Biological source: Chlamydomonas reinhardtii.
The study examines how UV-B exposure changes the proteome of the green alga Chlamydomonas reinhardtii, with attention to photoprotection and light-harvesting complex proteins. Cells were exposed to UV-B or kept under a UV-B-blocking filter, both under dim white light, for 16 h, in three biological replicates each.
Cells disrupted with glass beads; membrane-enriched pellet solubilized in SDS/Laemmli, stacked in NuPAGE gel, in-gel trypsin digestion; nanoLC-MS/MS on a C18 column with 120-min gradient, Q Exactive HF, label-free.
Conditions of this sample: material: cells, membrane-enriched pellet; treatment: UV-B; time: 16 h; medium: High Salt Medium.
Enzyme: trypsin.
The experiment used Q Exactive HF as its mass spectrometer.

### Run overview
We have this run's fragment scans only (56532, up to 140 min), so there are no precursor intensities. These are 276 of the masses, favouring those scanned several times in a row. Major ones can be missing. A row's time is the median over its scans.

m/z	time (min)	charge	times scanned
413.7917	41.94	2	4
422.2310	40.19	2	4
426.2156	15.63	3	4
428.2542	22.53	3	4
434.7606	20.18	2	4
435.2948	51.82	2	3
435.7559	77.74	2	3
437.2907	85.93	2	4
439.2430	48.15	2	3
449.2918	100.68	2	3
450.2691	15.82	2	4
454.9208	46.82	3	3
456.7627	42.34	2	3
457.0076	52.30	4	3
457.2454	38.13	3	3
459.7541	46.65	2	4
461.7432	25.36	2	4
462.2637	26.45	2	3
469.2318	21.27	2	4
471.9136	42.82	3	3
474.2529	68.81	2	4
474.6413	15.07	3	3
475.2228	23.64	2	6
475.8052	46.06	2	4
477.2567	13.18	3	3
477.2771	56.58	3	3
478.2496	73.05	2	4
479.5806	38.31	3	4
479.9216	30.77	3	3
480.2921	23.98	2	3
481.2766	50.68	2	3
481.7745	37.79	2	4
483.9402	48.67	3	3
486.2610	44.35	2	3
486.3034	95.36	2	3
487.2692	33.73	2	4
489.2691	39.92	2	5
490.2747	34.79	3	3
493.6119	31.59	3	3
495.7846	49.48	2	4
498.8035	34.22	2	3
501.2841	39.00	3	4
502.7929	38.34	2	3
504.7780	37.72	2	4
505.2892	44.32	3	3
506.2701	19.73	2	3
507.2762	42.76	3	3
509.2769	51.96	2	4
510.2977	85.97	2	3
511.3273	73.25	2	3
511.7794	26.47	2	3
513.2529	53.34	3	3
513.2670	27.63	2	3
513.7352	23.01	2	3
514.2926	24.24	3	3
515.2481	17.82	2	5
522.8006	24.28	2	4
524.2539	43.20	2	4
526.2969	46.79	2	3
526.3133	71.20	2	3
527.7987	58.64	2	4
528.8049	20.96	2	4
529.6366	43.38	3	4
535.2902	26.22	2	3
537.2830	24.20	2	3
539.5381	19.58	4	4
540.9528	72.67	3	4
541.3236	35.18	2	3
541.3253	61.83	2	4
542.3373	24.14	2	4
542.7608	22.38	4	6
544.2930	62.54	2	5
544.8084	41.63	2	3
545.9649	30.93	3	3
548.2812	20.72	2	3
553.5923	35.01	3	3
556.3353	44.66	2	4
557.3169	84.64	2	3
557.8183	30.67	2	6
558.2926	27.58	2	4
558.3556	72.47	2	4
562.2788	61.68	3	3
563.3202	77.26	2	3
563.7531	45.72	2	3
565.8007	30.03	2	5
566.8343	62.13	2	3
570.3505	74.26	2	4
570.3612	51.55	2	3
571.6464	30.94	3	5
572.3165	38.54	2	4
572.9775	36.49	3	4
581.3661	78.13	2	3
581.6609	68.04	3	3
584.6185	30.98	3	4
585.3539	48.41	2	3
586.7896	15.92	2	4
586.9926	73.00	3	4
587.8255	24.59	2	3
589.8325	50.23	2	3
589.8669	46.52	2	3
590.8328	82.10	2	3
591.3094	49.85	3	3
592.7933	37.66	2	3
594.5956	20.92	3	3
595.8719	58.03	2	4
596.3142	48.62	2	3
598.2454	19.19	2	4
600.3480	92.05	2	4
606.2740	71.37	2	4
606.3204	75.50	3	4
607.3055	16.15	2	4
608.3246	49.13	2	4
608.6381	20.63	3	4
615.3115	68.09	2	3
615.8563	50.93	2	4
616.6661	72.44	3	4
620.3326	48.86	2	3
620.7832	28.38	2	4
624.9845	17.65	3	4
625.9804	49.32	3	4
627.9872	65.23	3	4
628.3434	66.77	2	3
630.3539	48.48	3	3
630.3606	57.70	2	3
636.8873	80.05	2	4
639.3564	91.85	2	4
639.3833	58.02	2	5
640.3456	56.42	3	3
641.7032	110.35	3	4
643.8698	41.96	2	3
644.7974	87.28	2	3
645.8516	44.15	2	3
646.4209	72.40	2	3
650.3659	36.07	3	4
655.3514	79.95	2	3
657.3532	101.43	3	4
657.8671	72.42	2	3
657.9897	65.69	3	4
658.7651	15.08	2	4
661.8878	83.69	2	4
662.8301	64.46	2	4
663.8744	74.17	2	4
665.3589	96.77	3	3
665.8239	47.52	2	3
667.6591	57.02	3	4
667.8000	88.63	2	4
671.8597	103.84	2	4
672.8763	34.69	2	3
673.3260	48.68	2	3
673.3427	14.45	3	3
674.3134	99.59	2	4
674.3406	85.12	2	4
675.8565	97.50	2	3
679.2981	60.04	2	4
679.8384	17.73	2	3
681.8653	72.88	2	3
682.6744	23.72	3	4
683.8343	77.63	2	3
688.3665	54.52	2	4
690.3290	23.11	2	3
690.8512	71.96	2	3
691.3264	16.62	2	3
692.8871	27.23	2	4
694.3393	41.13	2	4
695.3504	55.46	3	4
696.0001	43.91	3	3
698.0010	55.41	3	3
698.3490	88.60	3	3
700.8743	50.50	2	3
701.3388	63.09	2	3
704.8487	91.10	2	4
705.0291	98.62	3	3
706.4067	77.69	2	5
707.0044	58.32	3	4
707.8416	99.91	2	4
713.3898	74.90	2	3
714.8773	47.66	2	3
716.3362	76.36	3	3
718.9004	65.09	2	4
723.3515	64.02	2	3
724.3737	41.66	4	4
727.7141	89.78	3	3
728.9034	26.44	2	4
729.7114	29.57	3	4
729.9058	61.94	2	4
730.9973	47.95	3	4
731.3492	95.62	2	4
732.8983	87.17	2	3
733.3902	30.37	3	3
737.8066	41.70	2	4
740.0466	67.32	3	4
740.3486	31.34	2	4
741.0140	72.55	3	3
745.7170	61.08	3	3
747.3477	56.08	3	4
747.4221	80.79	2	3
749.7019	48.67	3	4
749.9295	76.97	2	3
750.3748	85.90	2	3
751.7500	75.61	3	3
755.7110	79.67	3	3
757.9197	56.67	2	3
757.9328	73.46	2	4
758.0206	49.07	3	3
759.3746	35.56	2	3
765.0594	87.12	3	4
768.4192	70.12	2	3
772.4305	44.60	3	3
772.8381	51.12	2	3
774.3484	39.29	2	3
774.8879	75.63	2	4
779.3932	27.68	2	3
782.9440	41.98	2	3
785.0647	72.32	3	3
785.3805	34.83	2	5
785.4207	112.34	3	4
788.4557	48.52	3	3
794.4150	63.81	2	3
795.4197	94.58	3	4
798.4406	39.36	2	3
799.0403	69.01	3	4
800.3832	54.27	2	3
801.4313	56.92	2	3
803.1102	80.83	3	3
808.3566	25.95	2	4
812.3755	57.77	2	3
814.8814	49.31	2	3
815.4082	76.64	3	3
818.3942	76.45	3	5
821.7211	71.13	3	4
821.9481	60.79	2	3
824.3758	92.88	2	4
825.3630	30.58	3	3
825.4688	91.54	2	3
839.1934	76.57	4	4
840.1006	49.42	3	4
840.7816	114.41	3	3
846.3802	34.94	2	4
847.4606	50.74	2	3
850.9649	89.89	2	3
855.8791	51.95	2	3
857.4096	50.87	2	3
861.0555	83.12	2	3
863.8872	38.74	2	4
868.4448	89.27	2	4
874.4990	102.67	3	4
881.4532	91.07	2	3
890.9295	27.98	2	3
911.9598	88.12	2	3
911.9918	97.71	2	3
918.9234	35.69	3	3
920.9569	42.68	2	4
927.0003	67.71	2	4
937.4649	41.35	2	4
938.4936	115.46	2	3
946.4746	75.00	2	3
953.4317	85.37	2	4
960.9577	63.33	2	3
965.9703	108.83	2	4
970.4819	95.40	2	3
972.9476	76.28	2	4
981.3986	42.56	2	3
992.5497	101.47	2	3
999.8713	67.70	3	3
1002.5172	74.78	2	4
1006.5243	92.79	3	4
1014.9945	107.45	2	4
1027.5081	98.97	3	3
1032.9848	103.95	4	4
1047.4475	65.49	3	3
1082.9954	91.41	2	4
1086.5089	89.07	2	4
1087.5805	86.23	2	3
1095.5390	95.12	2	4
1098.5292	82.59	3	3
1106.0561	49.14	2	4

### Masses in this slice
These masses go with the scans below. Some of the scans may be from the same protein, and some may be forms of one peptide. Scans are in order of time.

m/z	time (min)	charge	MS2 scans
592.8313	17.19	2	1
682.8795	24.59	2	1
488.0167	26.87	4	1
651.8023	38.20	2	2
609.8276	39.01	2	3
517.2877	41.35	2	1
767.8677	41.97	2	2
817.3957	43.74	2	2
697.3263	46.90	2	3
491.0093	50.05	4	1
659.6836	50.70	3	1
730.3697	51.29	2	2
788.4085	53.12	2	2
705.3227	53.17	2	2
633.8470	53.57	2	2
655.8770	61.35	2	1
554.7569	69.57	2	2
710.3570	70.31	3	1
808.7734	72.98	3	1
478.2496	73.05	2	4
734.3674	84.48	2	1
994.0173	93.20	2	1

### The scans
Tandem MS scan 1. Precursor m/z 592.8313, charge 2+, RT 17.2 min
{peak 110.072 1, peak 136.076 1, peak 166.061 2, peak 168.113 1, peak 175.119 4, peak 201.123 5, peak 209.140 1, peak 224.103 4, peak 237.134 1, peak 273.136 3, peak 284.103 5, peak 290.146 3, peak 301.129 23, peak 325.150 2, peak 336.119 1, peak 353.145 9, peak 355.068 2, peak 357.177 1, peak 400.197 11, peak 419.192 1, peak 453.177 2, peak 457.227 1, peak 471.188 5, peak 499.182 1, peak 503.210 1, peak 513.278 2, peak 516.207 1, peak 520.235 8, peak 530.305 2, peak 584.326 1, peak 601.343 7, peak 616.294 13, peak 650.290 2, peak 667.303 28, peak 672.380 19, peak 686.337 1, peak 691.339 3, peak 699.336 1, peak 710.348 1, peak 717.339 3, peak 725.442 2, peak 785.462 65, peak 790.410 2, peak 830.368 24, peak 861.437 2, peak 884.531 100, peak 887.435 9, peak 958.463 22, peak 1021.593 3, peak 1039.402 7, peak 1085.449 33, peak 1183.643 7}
Fragment matches: 175.119 = y1; 530.305 = y5; 601.343 = y6; 672.380 = y7; 785.462 = y8; 884.531 = y9; 1021.593 = y10; 301.129 = b2; 400.197 = b3; 513.278 = b4; 273.136 = a2; 209.140 = internal HV-CO; 237.134 = internal HV; 110.072 = imm H; 136.076 = imm Y
Plausible peptides:
1. YHVLAANLGAR, very strong
Protein: FAS1 domain-containing protein (CHLRE_09g394200v5, A0A2K3DDA0)

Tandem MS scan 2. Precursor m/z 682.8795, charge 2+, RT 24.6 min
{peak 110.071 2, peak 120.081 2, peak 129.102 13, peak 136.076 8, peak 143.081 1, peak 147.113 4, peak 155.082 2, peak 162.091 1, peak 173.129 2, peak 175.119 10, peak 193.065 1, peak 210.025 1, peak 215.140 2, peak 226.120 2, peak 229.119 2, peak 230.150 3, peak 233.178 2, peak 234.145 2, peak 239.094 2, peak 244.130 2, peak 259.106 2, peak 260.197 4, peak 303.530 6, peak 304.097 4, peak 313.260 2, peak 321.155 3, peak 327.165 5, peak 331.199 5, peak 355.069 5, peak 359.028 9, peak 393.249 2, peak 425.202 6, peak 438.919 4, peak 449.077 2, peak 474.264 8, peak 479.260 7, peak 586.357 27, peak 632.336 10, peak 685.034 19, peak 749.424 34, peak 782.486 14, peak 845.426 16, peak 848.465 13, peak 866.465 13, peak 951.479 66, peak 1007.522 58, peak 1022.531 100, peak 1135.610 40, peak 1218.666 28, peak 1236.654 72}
Fragment matches: 175.119 = y1; 749.424 = y7; 951.479 = y9; 1022.531 = y10; 1135.610 = y11; 1236.654 = y12; 230.150 = b2; 321.155 = y2-NH3; 1218.666 = y12-H2O; 215.140 = internal TI; 136.076 = imm Y
Plausible peptides:
1. KTIASDGIAGLYR, very strong
Protein: ADP,ATP carrier protein (ABT, P27080)

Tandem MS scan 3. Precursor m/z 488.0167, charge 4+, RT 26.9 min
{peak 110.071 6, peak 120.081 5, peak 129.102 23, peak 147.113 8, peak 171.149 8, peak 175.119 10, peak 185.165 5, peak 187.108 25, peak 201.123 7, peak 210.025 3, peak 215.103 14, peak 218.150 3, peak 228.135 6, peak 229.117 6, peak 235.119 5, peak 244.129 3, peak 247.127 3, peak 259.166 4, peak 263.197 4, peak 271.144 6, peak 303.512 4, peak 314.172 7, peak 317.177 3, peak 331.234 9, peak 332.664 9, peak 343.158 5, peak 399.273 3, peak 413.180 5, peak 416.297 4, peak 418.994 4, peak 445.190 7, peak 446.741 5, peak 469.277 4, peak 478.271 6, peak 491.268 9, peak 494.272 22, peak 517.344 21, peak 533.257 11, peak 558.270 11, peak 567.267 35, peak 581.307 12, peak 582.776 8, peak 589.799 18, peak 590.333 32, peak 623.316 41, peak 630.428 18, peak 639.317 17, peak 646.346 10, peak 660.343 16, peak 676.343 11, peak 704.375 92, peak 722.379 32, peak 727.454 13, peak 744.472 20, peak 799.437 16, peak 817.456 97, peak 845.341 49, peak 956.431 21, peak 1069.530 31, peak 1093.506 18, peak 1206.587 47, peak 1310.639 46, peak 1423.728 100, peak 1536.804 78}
Fragment matches: 147.113 = y1; 218.150 = y2; 331.234 = y3; 1310.639 = y12; 1423.728 = y13; 1536.804 = y14; 215.103 = b2; 314.172 = b3; 129.102 = y1-H2O; 201.123 = y2-NH3; 589.799 = y11-NH3^2; 187.108 = a2; 110.071 = imm H
Plausible peptides:
1. DVVVLIDREQGGEAHLAK, strong
Protein: Uridine 5'-monophosphate synthase (CHLRE_01g048950v5, A0A2K3E7W9)

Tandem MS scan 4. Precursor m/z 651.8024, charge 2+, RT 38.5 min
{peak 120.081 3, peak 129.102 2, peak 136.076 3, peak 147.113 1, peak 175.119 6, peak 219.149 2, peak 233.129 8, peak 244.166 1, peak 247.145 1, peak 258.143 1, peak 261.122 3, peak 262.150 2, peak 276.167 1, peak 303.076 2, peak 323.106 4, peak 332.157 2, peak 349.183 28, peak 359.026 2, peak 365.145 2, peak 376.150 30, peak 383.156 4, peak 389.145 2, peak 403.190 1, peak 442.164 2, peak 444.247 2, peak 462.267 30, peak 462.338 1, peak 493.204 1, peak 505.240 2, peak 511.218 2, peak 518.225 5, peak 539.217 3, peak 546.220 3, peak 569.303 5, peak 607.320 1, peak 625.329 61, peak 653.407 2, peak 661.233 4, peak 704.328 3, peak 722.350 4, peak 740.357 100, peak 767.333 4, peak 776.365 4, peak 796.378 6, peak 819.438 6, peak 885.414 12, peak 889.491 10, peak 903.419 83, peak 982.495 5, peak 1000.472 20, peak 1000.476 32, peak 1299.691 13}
Fragment matches: 175.119 = y1; 262.150 = y2; 349.183 = y3; 462.267 = y4; 625.329 = y5; 740.357 = y6; 903.419 = y7; 1000.472 = y8; 332.157 = y3-NH3; 607.320 = y5-H2O; 722.350 = y6-H2O; 885.414 = y7-H2O; 383.156 = b4-NH3; 546.220 = b5-NH3; 233.129 = internal PY-CO; 261.122 = internal PY; 376.150 = internal PYD; 442.164 = internal YDY; 539.217 = internal PYDY; 136.076 = imm Y
Plausible peptides:
1. QSSPYDYISSR, very strong
Protein: FAS1 domain-containing protein (CHLRE_09g394200v5, A0A2K3DDA0)

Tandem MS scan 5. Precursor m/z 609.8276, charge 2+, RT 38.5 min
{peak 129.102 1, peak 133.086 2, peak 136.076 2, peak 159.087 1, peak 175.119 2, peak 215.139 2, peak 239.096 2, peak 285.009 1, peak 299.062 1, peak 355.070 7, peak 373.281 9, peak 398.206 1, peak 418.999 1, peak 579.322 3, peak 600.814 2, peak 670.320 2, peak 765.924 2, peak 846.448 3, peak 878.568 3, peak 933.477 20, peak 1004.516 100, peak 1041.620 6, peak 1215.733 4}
Fragment matches: 175.119 = y1; 579.322 = y5; 846.448 = y8; 933.477 = y9; 1004.516 = y10; 215.139 = b2; 136.076 = imm Y
Plausible peptides:
1. TIASD(-18.01)GIAGLYR, very weak
Protein: ADP,ATP carrier protein (ABT, P27080), if the peptide is right

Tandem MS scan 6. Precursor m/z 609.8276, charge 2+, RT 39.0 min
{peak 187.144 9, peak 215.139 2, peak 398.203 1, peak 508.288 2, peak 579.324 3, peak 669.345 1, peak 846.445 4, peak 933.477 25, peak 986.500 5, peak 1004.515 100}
Fragment matches: 508.288 = y4; 579.324 = y5; 846.445 = y8; 933.477 = y9; 1004.515 = y10; 215.139 = b2; 986.500 = y10-H2O; 187.144 = a2
Plausible peptides:
1. TIASD(-18.01)GIAGLYR, very weak
Protein: ADP,ATP carrier protein (ABT, P27080), if the peptide is right

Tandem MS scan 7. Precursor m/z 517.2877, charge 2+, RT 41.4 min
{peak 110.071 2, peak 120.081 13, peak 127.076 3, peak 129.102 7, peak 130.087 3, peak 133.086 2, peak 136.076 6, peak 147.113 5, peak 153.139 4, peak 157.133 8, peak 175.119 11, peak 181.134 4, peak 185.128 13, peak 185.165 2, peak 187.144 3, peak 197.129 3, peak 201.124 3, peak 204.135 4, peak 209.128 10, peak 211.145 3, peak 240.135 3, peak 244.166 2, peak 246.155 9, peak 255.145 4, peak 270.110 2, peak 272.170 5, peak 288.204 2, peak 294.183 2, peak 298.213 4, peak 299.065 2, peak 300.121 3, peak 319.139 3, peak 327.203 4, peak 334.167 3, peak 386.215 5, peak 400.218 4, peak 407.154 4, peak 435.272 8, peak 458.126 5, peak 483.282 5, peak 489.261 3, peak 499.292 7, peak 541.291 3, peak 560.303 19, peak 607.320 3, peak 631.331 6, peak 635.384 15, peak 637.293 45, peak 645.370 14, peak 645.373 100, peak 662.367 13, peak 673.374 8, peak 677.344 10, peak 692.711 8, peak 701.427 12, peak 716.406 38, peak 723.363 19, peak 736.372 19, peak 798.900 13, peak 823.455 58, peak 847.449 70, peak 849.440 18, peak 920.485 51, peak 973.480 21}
Fragment matches: 175.119 = y1; 246.155 = y2; 637.293 = y5; 849.440 = y7; 920.485 = y8; 185.128 = b2; 298.213 = b3; 157.133 = a2; 120.081 = imm F
Plausible peptides:
1. IALVFEDAR, very strong
Protein: Plastid lipid-associated protein/fibrillin conserved domain-containing protein (CHLRE_01g039550v5, A0A2K3E7E9)

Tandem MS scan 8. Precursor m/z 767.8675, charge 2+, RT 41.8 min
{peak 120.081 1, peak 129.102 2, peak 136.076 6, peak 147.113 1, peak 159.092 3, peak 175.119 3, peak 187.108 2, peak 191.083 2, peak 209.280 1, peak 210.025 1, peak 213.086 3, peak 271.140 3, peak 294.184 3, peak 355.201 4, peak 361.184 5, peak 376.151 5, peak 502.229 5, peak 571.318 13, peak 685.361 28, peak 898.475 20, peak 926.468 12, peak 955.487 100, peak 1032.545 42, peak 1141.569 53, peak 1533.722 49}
Fragment matches: 175.119 = y1; 361.184 = y3; 571.318 = y5; 685.361 = y6; 898.475 = y8; 955.487 = y9; 1141.569 = y10; 213.086 = b2-H2O; 376.151 = b3-H2O; 271.140 = internal GNV; 136.076 = imm Y; 159.092 = imm W
Plausible peptides:
1. ETYWGNVNPIGER, very strong
Protein: UDP-glucuronate decarboxylase (CHLRE_03g169400v5, A8IEW6)

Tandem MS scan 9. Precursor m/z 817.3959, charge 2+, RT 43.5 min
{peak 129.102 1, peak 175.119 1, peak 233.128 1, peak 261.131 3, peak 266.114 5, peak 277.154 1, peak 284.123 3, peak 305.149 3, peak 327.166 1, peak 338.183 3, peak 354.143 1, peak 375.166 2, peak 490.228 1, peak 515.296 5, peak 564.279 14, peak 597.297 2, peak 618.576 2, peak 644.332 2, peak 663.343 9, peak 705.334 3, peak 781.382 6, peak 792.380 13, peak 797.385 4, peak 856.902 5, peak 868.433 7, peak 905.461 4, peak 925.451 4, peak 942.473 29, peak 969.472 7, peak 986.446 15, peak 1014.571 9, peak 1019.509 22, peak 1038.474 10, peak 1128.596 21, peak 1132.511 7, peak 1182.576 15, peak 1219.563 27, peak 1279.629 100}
Fragment matches: 175.119 = y1; 338.183 = y2; 564.279 = y4; 663.343 = y5; 792.380 = y6; 905.461 = y7; 1019.509 = y8; 1182.576 = y9; 1279.629 = y10; 284.123 = b3; 266.114 = b3-H2O; 375.166 = internal PYN
Plausible peptides:
1. EGPAPYNLEVPEYR, very strong
Protein: Cytochrome b-c1 complex subunit Rieske, mitochondrial (risp, Q8HEB4)

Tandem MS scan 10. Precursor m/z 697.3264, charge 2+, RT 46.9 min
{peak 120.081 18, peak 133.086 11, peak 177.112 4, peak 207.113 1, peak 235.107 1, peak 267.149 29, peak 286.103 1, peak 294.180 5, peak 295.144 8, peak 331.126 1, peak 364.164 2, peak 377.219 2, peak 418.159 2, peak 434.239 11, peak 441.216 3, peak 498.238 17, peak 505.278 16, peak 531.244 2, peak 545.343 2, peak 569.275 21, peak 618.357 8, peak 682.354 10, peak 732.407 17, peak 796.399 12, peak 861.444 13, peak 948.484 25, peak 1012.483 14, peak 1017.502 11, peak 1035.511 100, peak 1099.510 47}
Fragment matches: 294.180 = y2; 441.216 = y3; 498.238 = y4; 569.275 = y5; 682.354 = y6; 796.399 = y7; 1012.483 = y9; 1099.510 = y10; 295.144 = b2; 377.219 = y3-CH4SO; 434.239 = y4-CH4SO; 505.278 = y5-CH4SO; 618.357 = y6-CH4SO; 732.407 = y7-CH4SO; 861.444 = y8-CH4SO; 948.484 = y9-CH4SO; 1035.511 = y10-CH4SO; 364.164 = b3-H2O; 267.149 = a2; 207.113 = internal FS-CO; 235.107 = internal FS; 331.126 = internal SEN; 418.159 = internal SSEN; 120.081 = imm F
Plausible peptides:
1. FFSSENLAGM(+15.99)FK, very strong
Protein: Uncharacterized protein (CHLRE_03g146167v5, A8J2X8)

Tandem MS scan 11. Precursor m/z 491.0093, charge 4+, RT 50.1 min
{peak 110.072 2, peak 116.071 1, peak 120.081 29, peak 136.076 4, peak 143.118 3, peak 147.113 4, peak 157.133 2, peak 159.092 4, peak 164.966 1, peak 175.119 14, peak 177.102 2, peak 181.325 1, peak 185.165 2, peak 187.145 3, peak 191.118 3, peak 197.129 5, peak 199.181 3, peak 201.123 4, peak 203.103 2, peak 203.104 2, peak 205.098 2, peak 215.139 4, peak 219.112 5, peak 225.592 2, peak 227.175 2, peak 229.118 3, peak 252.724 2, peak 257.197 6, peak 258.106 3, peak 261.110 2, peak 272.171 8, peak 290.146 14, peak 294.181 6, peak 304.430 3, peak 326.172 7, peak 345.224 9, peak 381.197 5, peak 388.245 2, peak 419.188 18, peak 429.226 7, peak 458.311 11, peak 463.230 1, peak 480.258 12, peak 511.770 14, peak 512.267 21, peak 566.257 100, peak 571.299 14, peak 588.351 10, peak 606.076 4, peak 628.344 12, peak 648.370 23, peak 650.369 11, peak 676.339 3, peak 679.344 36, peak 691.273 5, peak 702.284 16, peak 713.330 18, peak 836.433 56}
Fragment matches: 175.119 = y1; 290.146 = y2; 419.188 = y3; 566.257 = y4; 679.344 = y5; 215.139 = b2; 511.770 = b9^2; 836.433 = b14^2; 197.129 = b2-H2O; 326.172 = b3-H2O; 187.145 = a2; 199.181 = internal LI-CO; 227.175 = internal LI; 110.072 = imm H; 120.081 = imm F
Plausible peptides:
1. LTELANKHDFLIFEDR, strong
Protein: Uridine 5'-monophosphate synthase (CHLRE_01g048950v5, A0A2K3E7W9)

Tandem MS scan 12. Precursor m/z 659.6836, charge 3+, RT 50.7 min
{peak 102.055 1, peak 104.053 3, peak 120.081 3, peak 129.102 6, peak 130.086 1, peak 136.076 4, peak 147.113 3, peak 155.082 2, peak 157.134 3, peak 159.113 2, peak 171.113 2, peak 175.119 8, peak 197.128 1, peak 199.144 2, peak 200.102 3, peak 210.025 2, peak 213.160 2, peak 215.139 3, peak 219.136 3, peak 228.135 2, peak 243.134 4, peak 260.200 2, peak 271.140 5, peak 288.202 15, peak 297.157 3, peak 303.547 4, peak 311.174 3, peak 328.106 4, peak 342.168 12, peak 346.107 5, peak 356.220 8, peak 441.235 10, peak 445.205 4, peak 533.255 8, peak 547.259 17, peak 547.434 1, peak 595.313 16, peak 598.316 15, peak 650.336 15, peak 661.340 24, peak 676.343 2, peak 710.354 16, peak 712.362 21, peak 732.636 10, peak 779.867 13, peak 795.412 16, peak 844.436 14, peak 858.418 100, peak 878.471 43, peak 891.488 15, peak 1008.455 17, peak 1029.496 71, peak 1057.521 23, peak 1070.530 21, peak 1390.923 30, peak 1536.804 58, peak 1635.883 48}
Fragment matches: no ion series assigned
Plausible peptides: not identified

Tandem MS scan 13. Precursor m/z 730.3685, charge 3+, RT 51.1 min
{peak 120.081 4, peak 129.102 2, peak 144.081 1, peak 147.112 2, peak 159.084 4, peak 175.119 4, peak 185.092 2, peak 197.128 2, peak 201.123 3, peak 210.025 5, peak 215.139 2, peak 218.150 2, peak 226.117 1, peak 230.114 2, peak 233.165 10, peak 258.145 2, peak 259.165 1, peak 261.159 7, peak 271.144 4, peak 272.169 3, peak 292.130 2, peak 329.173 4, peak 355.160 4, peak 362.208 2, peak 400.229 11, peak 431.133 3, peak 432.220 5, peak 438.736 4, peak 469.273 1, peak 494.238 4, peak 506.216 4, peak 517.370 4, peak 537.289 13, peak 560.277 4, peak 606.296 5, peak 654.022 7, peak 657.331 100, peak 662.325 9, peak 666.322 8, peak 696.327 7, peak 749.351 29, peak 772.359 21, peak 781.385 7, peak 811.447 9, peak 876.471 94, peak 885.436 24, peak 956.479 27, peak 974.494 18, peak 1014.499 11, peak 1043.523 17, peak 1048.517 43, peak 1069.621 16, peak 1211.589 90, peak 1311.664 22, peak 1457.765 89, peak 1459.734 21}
Fragment matches: 175.119 = y1; 400.229 = y3; 537.289 = y4; 666.322 = y5; 876.471 = y7; 438.736 = y7^2; 1048.517 = y9; 1211.589 = y10; 606.296 = y10^2; 261.159 = b2; 233.165 = a2; 120.081 = imm F
Plausible peptides:
1. FLITSTSEVYGDPLEHPQR, strong
Protein: UDP-glucuronate decarboxylase (CHLRE_03g169400v5, A8IEW6)

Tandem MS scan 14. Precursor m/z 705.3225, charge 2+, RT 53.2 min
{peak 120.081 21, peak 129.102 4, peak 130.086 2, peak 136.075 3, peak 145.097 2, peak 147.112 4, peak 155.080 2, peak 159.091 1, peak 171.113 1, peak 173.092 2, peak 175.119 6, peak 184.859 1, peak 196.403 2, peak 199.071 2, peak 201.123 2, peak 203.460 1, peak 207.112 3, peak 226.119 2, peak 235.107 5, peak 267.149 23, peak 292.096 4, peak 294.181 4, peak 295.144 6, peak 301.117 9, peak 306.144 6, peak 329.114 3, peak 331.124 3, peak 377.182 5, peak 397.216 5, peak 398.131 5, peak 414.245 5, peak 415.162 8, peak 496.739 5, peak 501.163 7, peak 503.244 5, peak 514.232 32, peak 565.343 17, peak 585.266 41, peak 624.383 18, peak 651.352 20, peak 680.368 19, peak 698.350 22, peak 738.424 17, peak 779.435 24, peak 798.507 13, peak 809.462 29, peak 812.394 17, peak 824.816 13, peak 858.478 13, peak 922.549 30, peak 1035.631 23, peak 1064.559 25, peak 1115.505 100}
Compared with scan 10, this peptide measures about 15.99 Da heavier. Recurring here: that scan's b2 and y2. Moved by the same mass: scan 10's y4 to 514.232, y5 to 585.266, y6 to 698.350, y7 to 812.394, y10 to 1115.505.
Fragment matches: 147.112 = y1; 294.181 = y2; 514.232 = y4; 585.266 = y5; 698.350 = y6; 812.394 = y7; 1115.505 = y10; 295.144 = b2; 129.102 = y1-H2O; 130.086 = y1-NH3; 267.149 = a2; 207.112 = internal FS-CO; 235.107 = internal FS; 292.096 = internal AGM(+31.99); 331.124 = internal SEN; 120.081 = imm F
Plausible peptides:
1. FFSSENLAGM(+31.99)FK, strong
Protein: Uncharacterized protein (CHLRE_03g146167v5, A8J2X8)

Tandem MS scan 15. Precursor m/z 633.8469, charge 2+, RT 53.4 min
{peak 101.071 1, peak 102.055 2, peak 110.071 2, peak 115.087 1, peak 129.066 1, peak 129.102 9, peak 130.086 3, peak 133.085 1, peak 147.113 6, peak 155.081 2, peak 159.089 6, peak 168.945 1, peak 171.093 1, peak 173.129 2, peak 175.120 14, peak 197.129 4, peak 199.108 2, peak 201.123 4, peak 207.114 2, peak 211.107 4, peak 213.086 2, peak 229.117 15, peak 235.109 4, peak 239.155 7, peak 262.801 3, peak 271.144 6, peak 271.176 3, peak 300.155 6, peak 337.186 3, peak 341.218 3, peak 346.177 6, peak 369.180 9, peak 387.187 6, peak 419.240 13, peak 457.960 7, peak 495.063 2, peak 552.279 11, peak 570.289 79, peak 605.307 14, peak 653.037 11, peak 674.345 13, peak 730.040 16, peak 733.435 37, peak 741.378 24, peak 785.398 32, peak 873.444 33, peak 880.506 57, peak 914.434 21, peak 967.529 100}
Fragment matches: 175.120 = y1; 419.240 = y3; 733.435 = y6; 880.506 = y7; 967.529 = y8; 229.117 = b2; 300.155 = b3; 387.187 = b4; 211.107 = b2-H2O; 369.180 = b4-H2O; 102.055 = a1; 201.123 = a2; 207.114 = internal SF-CO; 235.109 = internal SF
Plausible peptides:
1. (+27.99)-TVASFVSKPFR, strong
Protein: Uridine 5'-monophosphate synthase (CHLRE_01g048950v5, A0A2K3E7W9)

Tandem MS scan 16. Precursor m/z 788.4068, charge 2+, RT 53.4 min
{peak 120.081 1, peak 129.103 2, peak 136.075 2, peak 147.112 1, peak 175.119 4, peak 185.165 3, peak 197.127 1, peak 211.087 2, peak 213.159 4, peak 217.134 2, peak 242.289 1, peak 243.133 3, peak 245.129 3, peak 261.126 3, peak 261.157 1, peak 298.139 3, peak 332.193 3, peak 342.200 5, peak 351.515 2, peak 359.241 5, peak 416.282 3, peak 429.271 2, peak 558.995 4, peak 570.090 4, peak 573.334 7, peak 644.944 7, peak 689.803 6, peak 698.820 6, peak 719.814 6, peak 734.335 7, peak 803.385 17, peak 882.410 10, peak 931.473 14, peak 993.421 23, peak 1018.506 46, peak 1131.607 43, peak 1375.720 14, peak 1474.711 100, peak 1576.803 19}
Fragment matches: 175.119 = y1; 359.241 = y3; 573.334 = y5; 803.385 = y7; 931.473 = y8; 1018.506 = y9; 1131.607 = y10; 1375.720 = y12; 298.139 = b3; 120.081 = imm F
Plausible peptides:
1. (+42.01)-SAPFLSKDDVDALR, very strong
Protein: CAP-Gly domain-containing protein (CHLRE_15g636300v5, A0A2K3CWG9)

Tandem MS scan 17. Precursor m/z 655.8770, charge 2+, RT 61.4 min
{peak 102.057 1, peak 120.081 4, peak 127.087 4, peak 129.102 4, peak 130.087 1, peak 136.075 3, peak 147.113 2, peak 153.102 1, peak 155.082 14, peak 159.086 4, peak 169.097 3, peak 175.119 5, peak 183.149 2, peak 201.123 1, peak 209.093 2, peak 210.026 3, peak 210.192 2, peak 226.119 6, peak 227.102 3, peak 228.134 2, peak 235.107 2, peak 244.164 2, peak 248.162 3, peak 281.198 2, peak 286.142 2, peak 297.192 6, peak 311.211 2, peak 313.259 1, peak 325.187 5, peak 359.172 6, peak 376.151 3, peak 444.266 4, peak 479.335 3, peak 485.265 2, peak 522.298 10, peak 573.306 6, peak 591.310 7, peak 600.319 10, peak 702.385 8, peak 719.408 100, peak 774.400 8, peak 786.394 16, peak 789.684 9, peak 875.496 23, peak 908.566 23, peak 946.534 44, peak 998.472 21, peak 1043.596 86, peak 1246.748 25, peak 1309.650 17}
Fragment matches: 147.113 = y1; 248.162 = y2; 719.408 = y6; 875.496 = y8; 946.534 = y9; 1043.596 = y10; 522.298 = y10^2; 155.082 = b2; 129.102 = y1-H2O; 130.087 = y1-NH3; 702.385 = y6-NH3; 127.087 = a2; 169.097 = internal PA; 226.119 = internal PAG; 228.134 = internal AGV; 325.187 = internal PAGV; 359.172 = internal PNF; 573.306 = internal PNFLT; 120.081 = imm F
Plausible peptides:
1. GPIPAGVPNFLTK, very strong
Protein: a variant or close relative of FAS1 domain-containing protein (CHLRE_09g394200v5, A0A2K3DDA0)

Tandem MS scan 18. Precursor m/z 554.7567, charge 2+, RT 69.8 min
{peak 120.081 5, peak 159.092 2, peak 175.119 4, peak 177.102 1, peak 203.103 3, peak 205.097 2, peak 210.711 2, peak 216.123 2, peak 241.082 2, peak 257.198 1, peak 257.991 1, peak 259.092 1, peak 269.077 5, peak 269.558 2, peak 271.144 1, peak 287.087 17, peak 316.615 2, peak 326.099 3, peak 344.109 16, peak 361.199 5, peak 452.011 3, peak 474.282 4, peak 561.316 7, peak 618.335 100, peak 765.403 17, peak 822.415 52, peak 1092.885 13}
Fragment matches: 175.119 = y1; 361.199 = y2; 474.282 = y3; 561.316 = y4; 618.335 = y5; 765.403 = y6; 287.087 = b2; 344.109 = b3; 269.077 = b2-H2O; 326.099 = b3-H2O; 259.092 = a2; 177.102 = internal GF-CO; 205.097 = internal GF; 120.081 = imm F; 159.092 = imm W
Plausible peptides:
1. (+27.99)-EEGFGSLWR, moderate
Protein: ADP,ATP carrier protein (ABT, P27080), if the peptide is right

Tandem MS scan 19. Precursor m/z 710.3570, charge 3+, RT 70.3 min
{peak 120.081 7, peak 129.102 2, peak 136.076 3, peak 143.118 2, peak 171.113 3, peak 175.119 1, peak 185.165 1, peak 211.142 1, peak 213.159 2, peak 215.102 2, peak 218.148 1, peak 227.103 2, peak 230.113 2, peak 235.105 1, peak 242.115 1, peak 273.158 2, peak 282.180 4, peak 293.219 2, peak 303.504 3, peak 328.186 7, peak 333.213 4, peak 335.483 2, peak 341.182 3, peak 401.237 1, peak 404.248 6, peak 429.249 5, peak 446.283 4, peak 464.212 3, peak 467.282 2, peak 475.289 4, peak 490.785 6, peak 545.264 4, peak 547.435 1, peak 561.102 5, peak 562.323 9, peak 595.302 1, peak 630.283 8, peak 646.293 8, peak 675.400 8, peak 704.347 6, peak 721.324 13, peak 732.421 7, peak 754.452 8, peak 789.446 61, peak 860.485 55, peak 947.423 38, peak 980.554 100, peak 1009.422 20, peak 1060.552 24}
Fragment matches: 333.213 = y3; 404.248 = y4; 475.289 = y5; 562.323 = y6; 675.400 = y7; 732.421 = y8; 789.446 = y9; 860.485 = y10; 1009.422 = b8; 129.102 = y1-H2O; 242.115 = b4-H2O^2; 630.283 = b5-H2O; 704.347 = prec-H2O^3; 143.118 = internal GL-CO; 171.113 = internal GL; 215.102 = internal VD; 230.113 = internal SAA; 120.081 = imm F
Plausible peptides:
1. EEKNFM(+15.99)VDFLAGGLSAAVSK, strong
Protein: ADP,ATP carrier protein (ABT, P27080)

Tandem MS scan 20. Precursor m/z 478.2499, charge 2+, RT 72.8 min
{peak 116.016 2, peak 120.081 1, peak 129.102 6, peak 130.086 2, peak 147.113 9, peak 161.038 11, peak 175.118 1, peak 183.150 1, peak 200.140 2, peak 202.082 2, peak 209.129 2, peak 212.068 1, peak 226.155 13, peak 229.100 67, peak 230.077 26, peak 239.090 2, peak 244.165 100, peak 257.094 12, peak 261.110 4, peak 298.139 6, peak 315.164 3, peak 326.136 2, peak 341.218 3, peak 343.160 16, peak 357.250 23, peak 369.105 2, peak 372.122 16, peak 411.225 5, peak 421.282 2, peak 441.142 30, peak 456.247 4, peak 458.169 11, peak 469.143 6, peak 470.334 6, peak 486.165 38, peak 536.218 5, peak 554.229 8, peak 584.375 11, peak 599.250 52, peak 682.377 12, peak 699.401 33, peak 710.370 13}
Fragment matches: 147.113 = y1; 244.165 = y2; 357.250 = y3; 470.334 = y4; 584.375 = y5; 699.401 = y6; 257.094 = b2; 372.122 = b3; 486.165 = b4; 599.250 = b5; 129.102 = y1-H2O; 130.086 = y1-NH3; 226.155 = y2-H2O; 682.377 = y6-NH3; 469.143 = b4-NH3; 116.016 = a1; 229.100 = a2; 458.169 = a4; 202.082 = internal DN-CO; 230.077 = internal DN; 341.218 = internal NLL; 343.160 = internal IDN; 456.247 = internal IDNL
Plausible peptides:
1. C(+39.99)IDNLLPK, moderate
Protein: FAS1 domain-containing protein (CHLRE_09g394200v5, A0A2K3DDA0), if the peptide is right

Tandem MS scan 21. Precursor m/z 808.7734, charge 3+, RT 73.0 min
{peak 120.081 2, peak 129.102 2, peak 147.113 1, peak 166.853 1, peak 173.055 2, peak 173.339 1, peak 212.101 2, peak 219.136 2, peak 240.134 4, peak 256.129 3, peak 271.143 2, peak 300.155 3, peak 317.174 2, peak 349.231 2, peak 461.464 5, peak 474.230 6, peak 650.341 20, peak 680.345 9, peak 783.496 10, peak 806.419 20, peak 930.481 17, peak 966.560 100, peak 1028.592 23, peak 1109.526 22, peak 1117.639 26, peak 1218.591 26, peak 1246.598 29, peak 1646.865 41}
Fragment matches: 147.113 = y1; 966.560 = y10; 300.155 = b3; 1246.598 = b11; 680.345 = b12^2; 129.102 = y1-H2O; 173.055 = internal DG; 212.101 = internal GPG
Plausible peptides:
1. IADWSHITNAHLVPGPGIIDGLK, strong
Protein: Uridine 5'-monophosphate synthase (CHLRE_01g048950v5, A0A2K3E7W9)

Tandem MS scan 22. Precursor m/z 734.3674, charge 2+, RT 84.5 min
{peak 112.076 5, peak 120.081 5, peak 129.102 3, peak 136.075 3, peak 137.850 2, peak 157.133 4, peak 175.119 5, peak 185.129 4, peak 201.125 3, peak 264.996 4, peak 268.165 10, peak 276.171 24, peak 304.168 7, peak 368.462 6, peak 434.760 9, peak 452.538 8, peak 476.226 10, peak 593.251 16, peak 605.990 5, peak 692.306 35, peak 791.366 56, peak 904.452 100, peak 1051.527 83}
Fragment matches: 175.119 = y1; 476.226 = y4; 692.306 = y6; 791.366 = y7; 904.452 = y8; 1051.527 = y9; 185.129 = b2; 268.165 = b3-H2O; 157.133 = a2; 201.125 = internal VT; 120.081 = imm F
Plausible peptides:
1. ALTMFLVTDD(-18.01)GFR, moderate
Protein: FAS1 domain-containing protein (CHLRE_09g394200v5, A0A2K3DDA0), if the peptide is right

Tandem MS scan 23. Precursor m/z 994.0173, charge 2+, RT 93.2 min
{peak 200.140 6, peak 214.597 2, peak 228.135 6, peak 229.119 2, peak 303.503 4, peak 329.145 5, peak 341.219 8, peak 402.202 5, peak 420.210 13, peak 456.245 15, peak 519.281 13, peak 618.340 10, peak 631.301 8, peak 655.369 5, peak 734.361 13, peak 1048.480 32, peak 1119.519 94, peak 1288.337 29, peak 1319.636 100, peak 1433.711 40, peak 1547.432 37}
Fragment matches: 420.210 = y4; 519.281 = y5; 1048.480 = y10; 1119.519 = y11; 1319.636 = y13; 228.135 = b2; 341.219 = b3; 456.245 = b4; 402.202 = y4-H2O; 200.140 = a2; 229.119 = internal LD
Plausible peptides:
1. NLLDVITVAEADDVVGTDK, very strong
Protein: FAS1 domain-containing protein (CHLRE_09g394200v5, A0A2K3DDA0)

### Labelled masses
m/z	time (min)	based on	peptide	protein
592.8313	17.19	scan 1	YHVLAANLGAR	FAS1 domain-containing protein (A0A2K3DDA0)
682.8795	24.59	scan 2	KTIASDGIAGLYR	ABT
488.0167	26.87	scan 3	DVVVLIDREQGGEAHLAK	Uridine 5'-monophosphate synthase (A0A2K3E7W9)
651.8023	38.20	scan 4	QSSPYDYISSR	FAS1 domain-containing protein (A0A2K3DDA0)
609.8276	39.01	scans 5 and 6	TIASD(-18.01)GIAGLYR (only a guess)	ABT, if the peptide is right
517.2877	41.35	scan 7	IALVFEDAR	Plastid lipid-associated protein/fibrillin conserved domain-containing protein (A0A2K3E7E9)
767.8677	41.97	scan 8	ETYWGNVNPIGER	UDP-glucuronate decarboxylase (A8IEW6)
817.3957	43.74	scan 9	EGPAPYNLEVPEYR	risp
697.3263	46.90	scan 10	FFSSENLAGM(+15.99)FK	Uncharacterized protein (A8J2X8)
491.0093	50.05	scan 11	LTELANKHDFLIFEDR	Uridine 5'-monophosphate synthase (A0A2K3E7W9)
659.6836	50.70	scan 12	not assigned	-
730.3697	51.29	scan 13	FLITSTSEVYGDPLEHPQR	UDP-glucuronate decarboxylase (A8IEW6)
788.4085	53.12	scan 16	(+42.01)-SAPFLSKDDVDALR	CAP-Gly domain-containing protein (A0A2K3CWG9)
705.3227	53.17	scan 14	FFSSENLAGM(+31.99)FK	Uncharacterized protein (A8J2X8)
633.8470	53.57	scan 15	(+27.99)-TVASFVSKPFR	Uridine 5'-monophosphate synthase (A0A2K3E7W9)
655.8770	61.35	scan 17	GPIPAGVPNFLTK	a variant or close relative of FAS1 domain-containing protein (A0A2K3DDA0)
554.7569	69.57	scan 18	(+27.99)-EEGFGSLWR (uncertain)	ABT, if the peptide is right
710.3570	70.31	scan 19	EEKNFM(+15.99)VDFLAGGLSAAVSK	ABT
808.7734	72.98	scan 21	IADWSHITNAHLVPGPGIIDGLK	Uridine 5'-monophosphate synthase (A0A2K3E7W9)
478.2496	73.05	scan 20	C(+39.99)IDNLLPK (uncertain)	FAS1 domain-containing protein (A0A2K3DDA0), if the peptide is right
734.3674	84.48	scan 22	ALTMFLVTDD(-18.01)GFR (uncertain)	FAS1 domain-containing protein (A0A2K3DDA0), if the peptide is right
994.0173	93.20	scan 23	NLLDVITVAEADDVVGTDK	FAS1 domain-containing protein (A0A2K3DDA0)

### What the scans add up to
- Scans 1, 4, 17 and 23: 4 peptides of FAS1 domain-containing protein (CHLRE_09g394200v5, A0A2K3DDA0) or of its close relatives. Scans 20 and 22 may belong here too.
- Scans 2 and 19: 2 peptides of ADP,ATP carrier protein (ABT, P27080). These scans cover residues 4-23 and 165-177 of its 308 residues. Scans 5, 6 and 18 may belong here too.
- Scans 3, 11, 15 and 21: 4 peptides of Uridine 5'-monophosphate synthase (CHLRE_01g048950v5, A0A2K3E7W9). These scans cover residues 7-17, 176-193, 329-344 and 364-386 of its 514 residues.
- Scans 8 and 13: 2 peptides of UDP-glucuronate decarboxylase (CHLRE_03g169400v5, A8IEW6). These scans cover residues 127-158 of its 328 residues.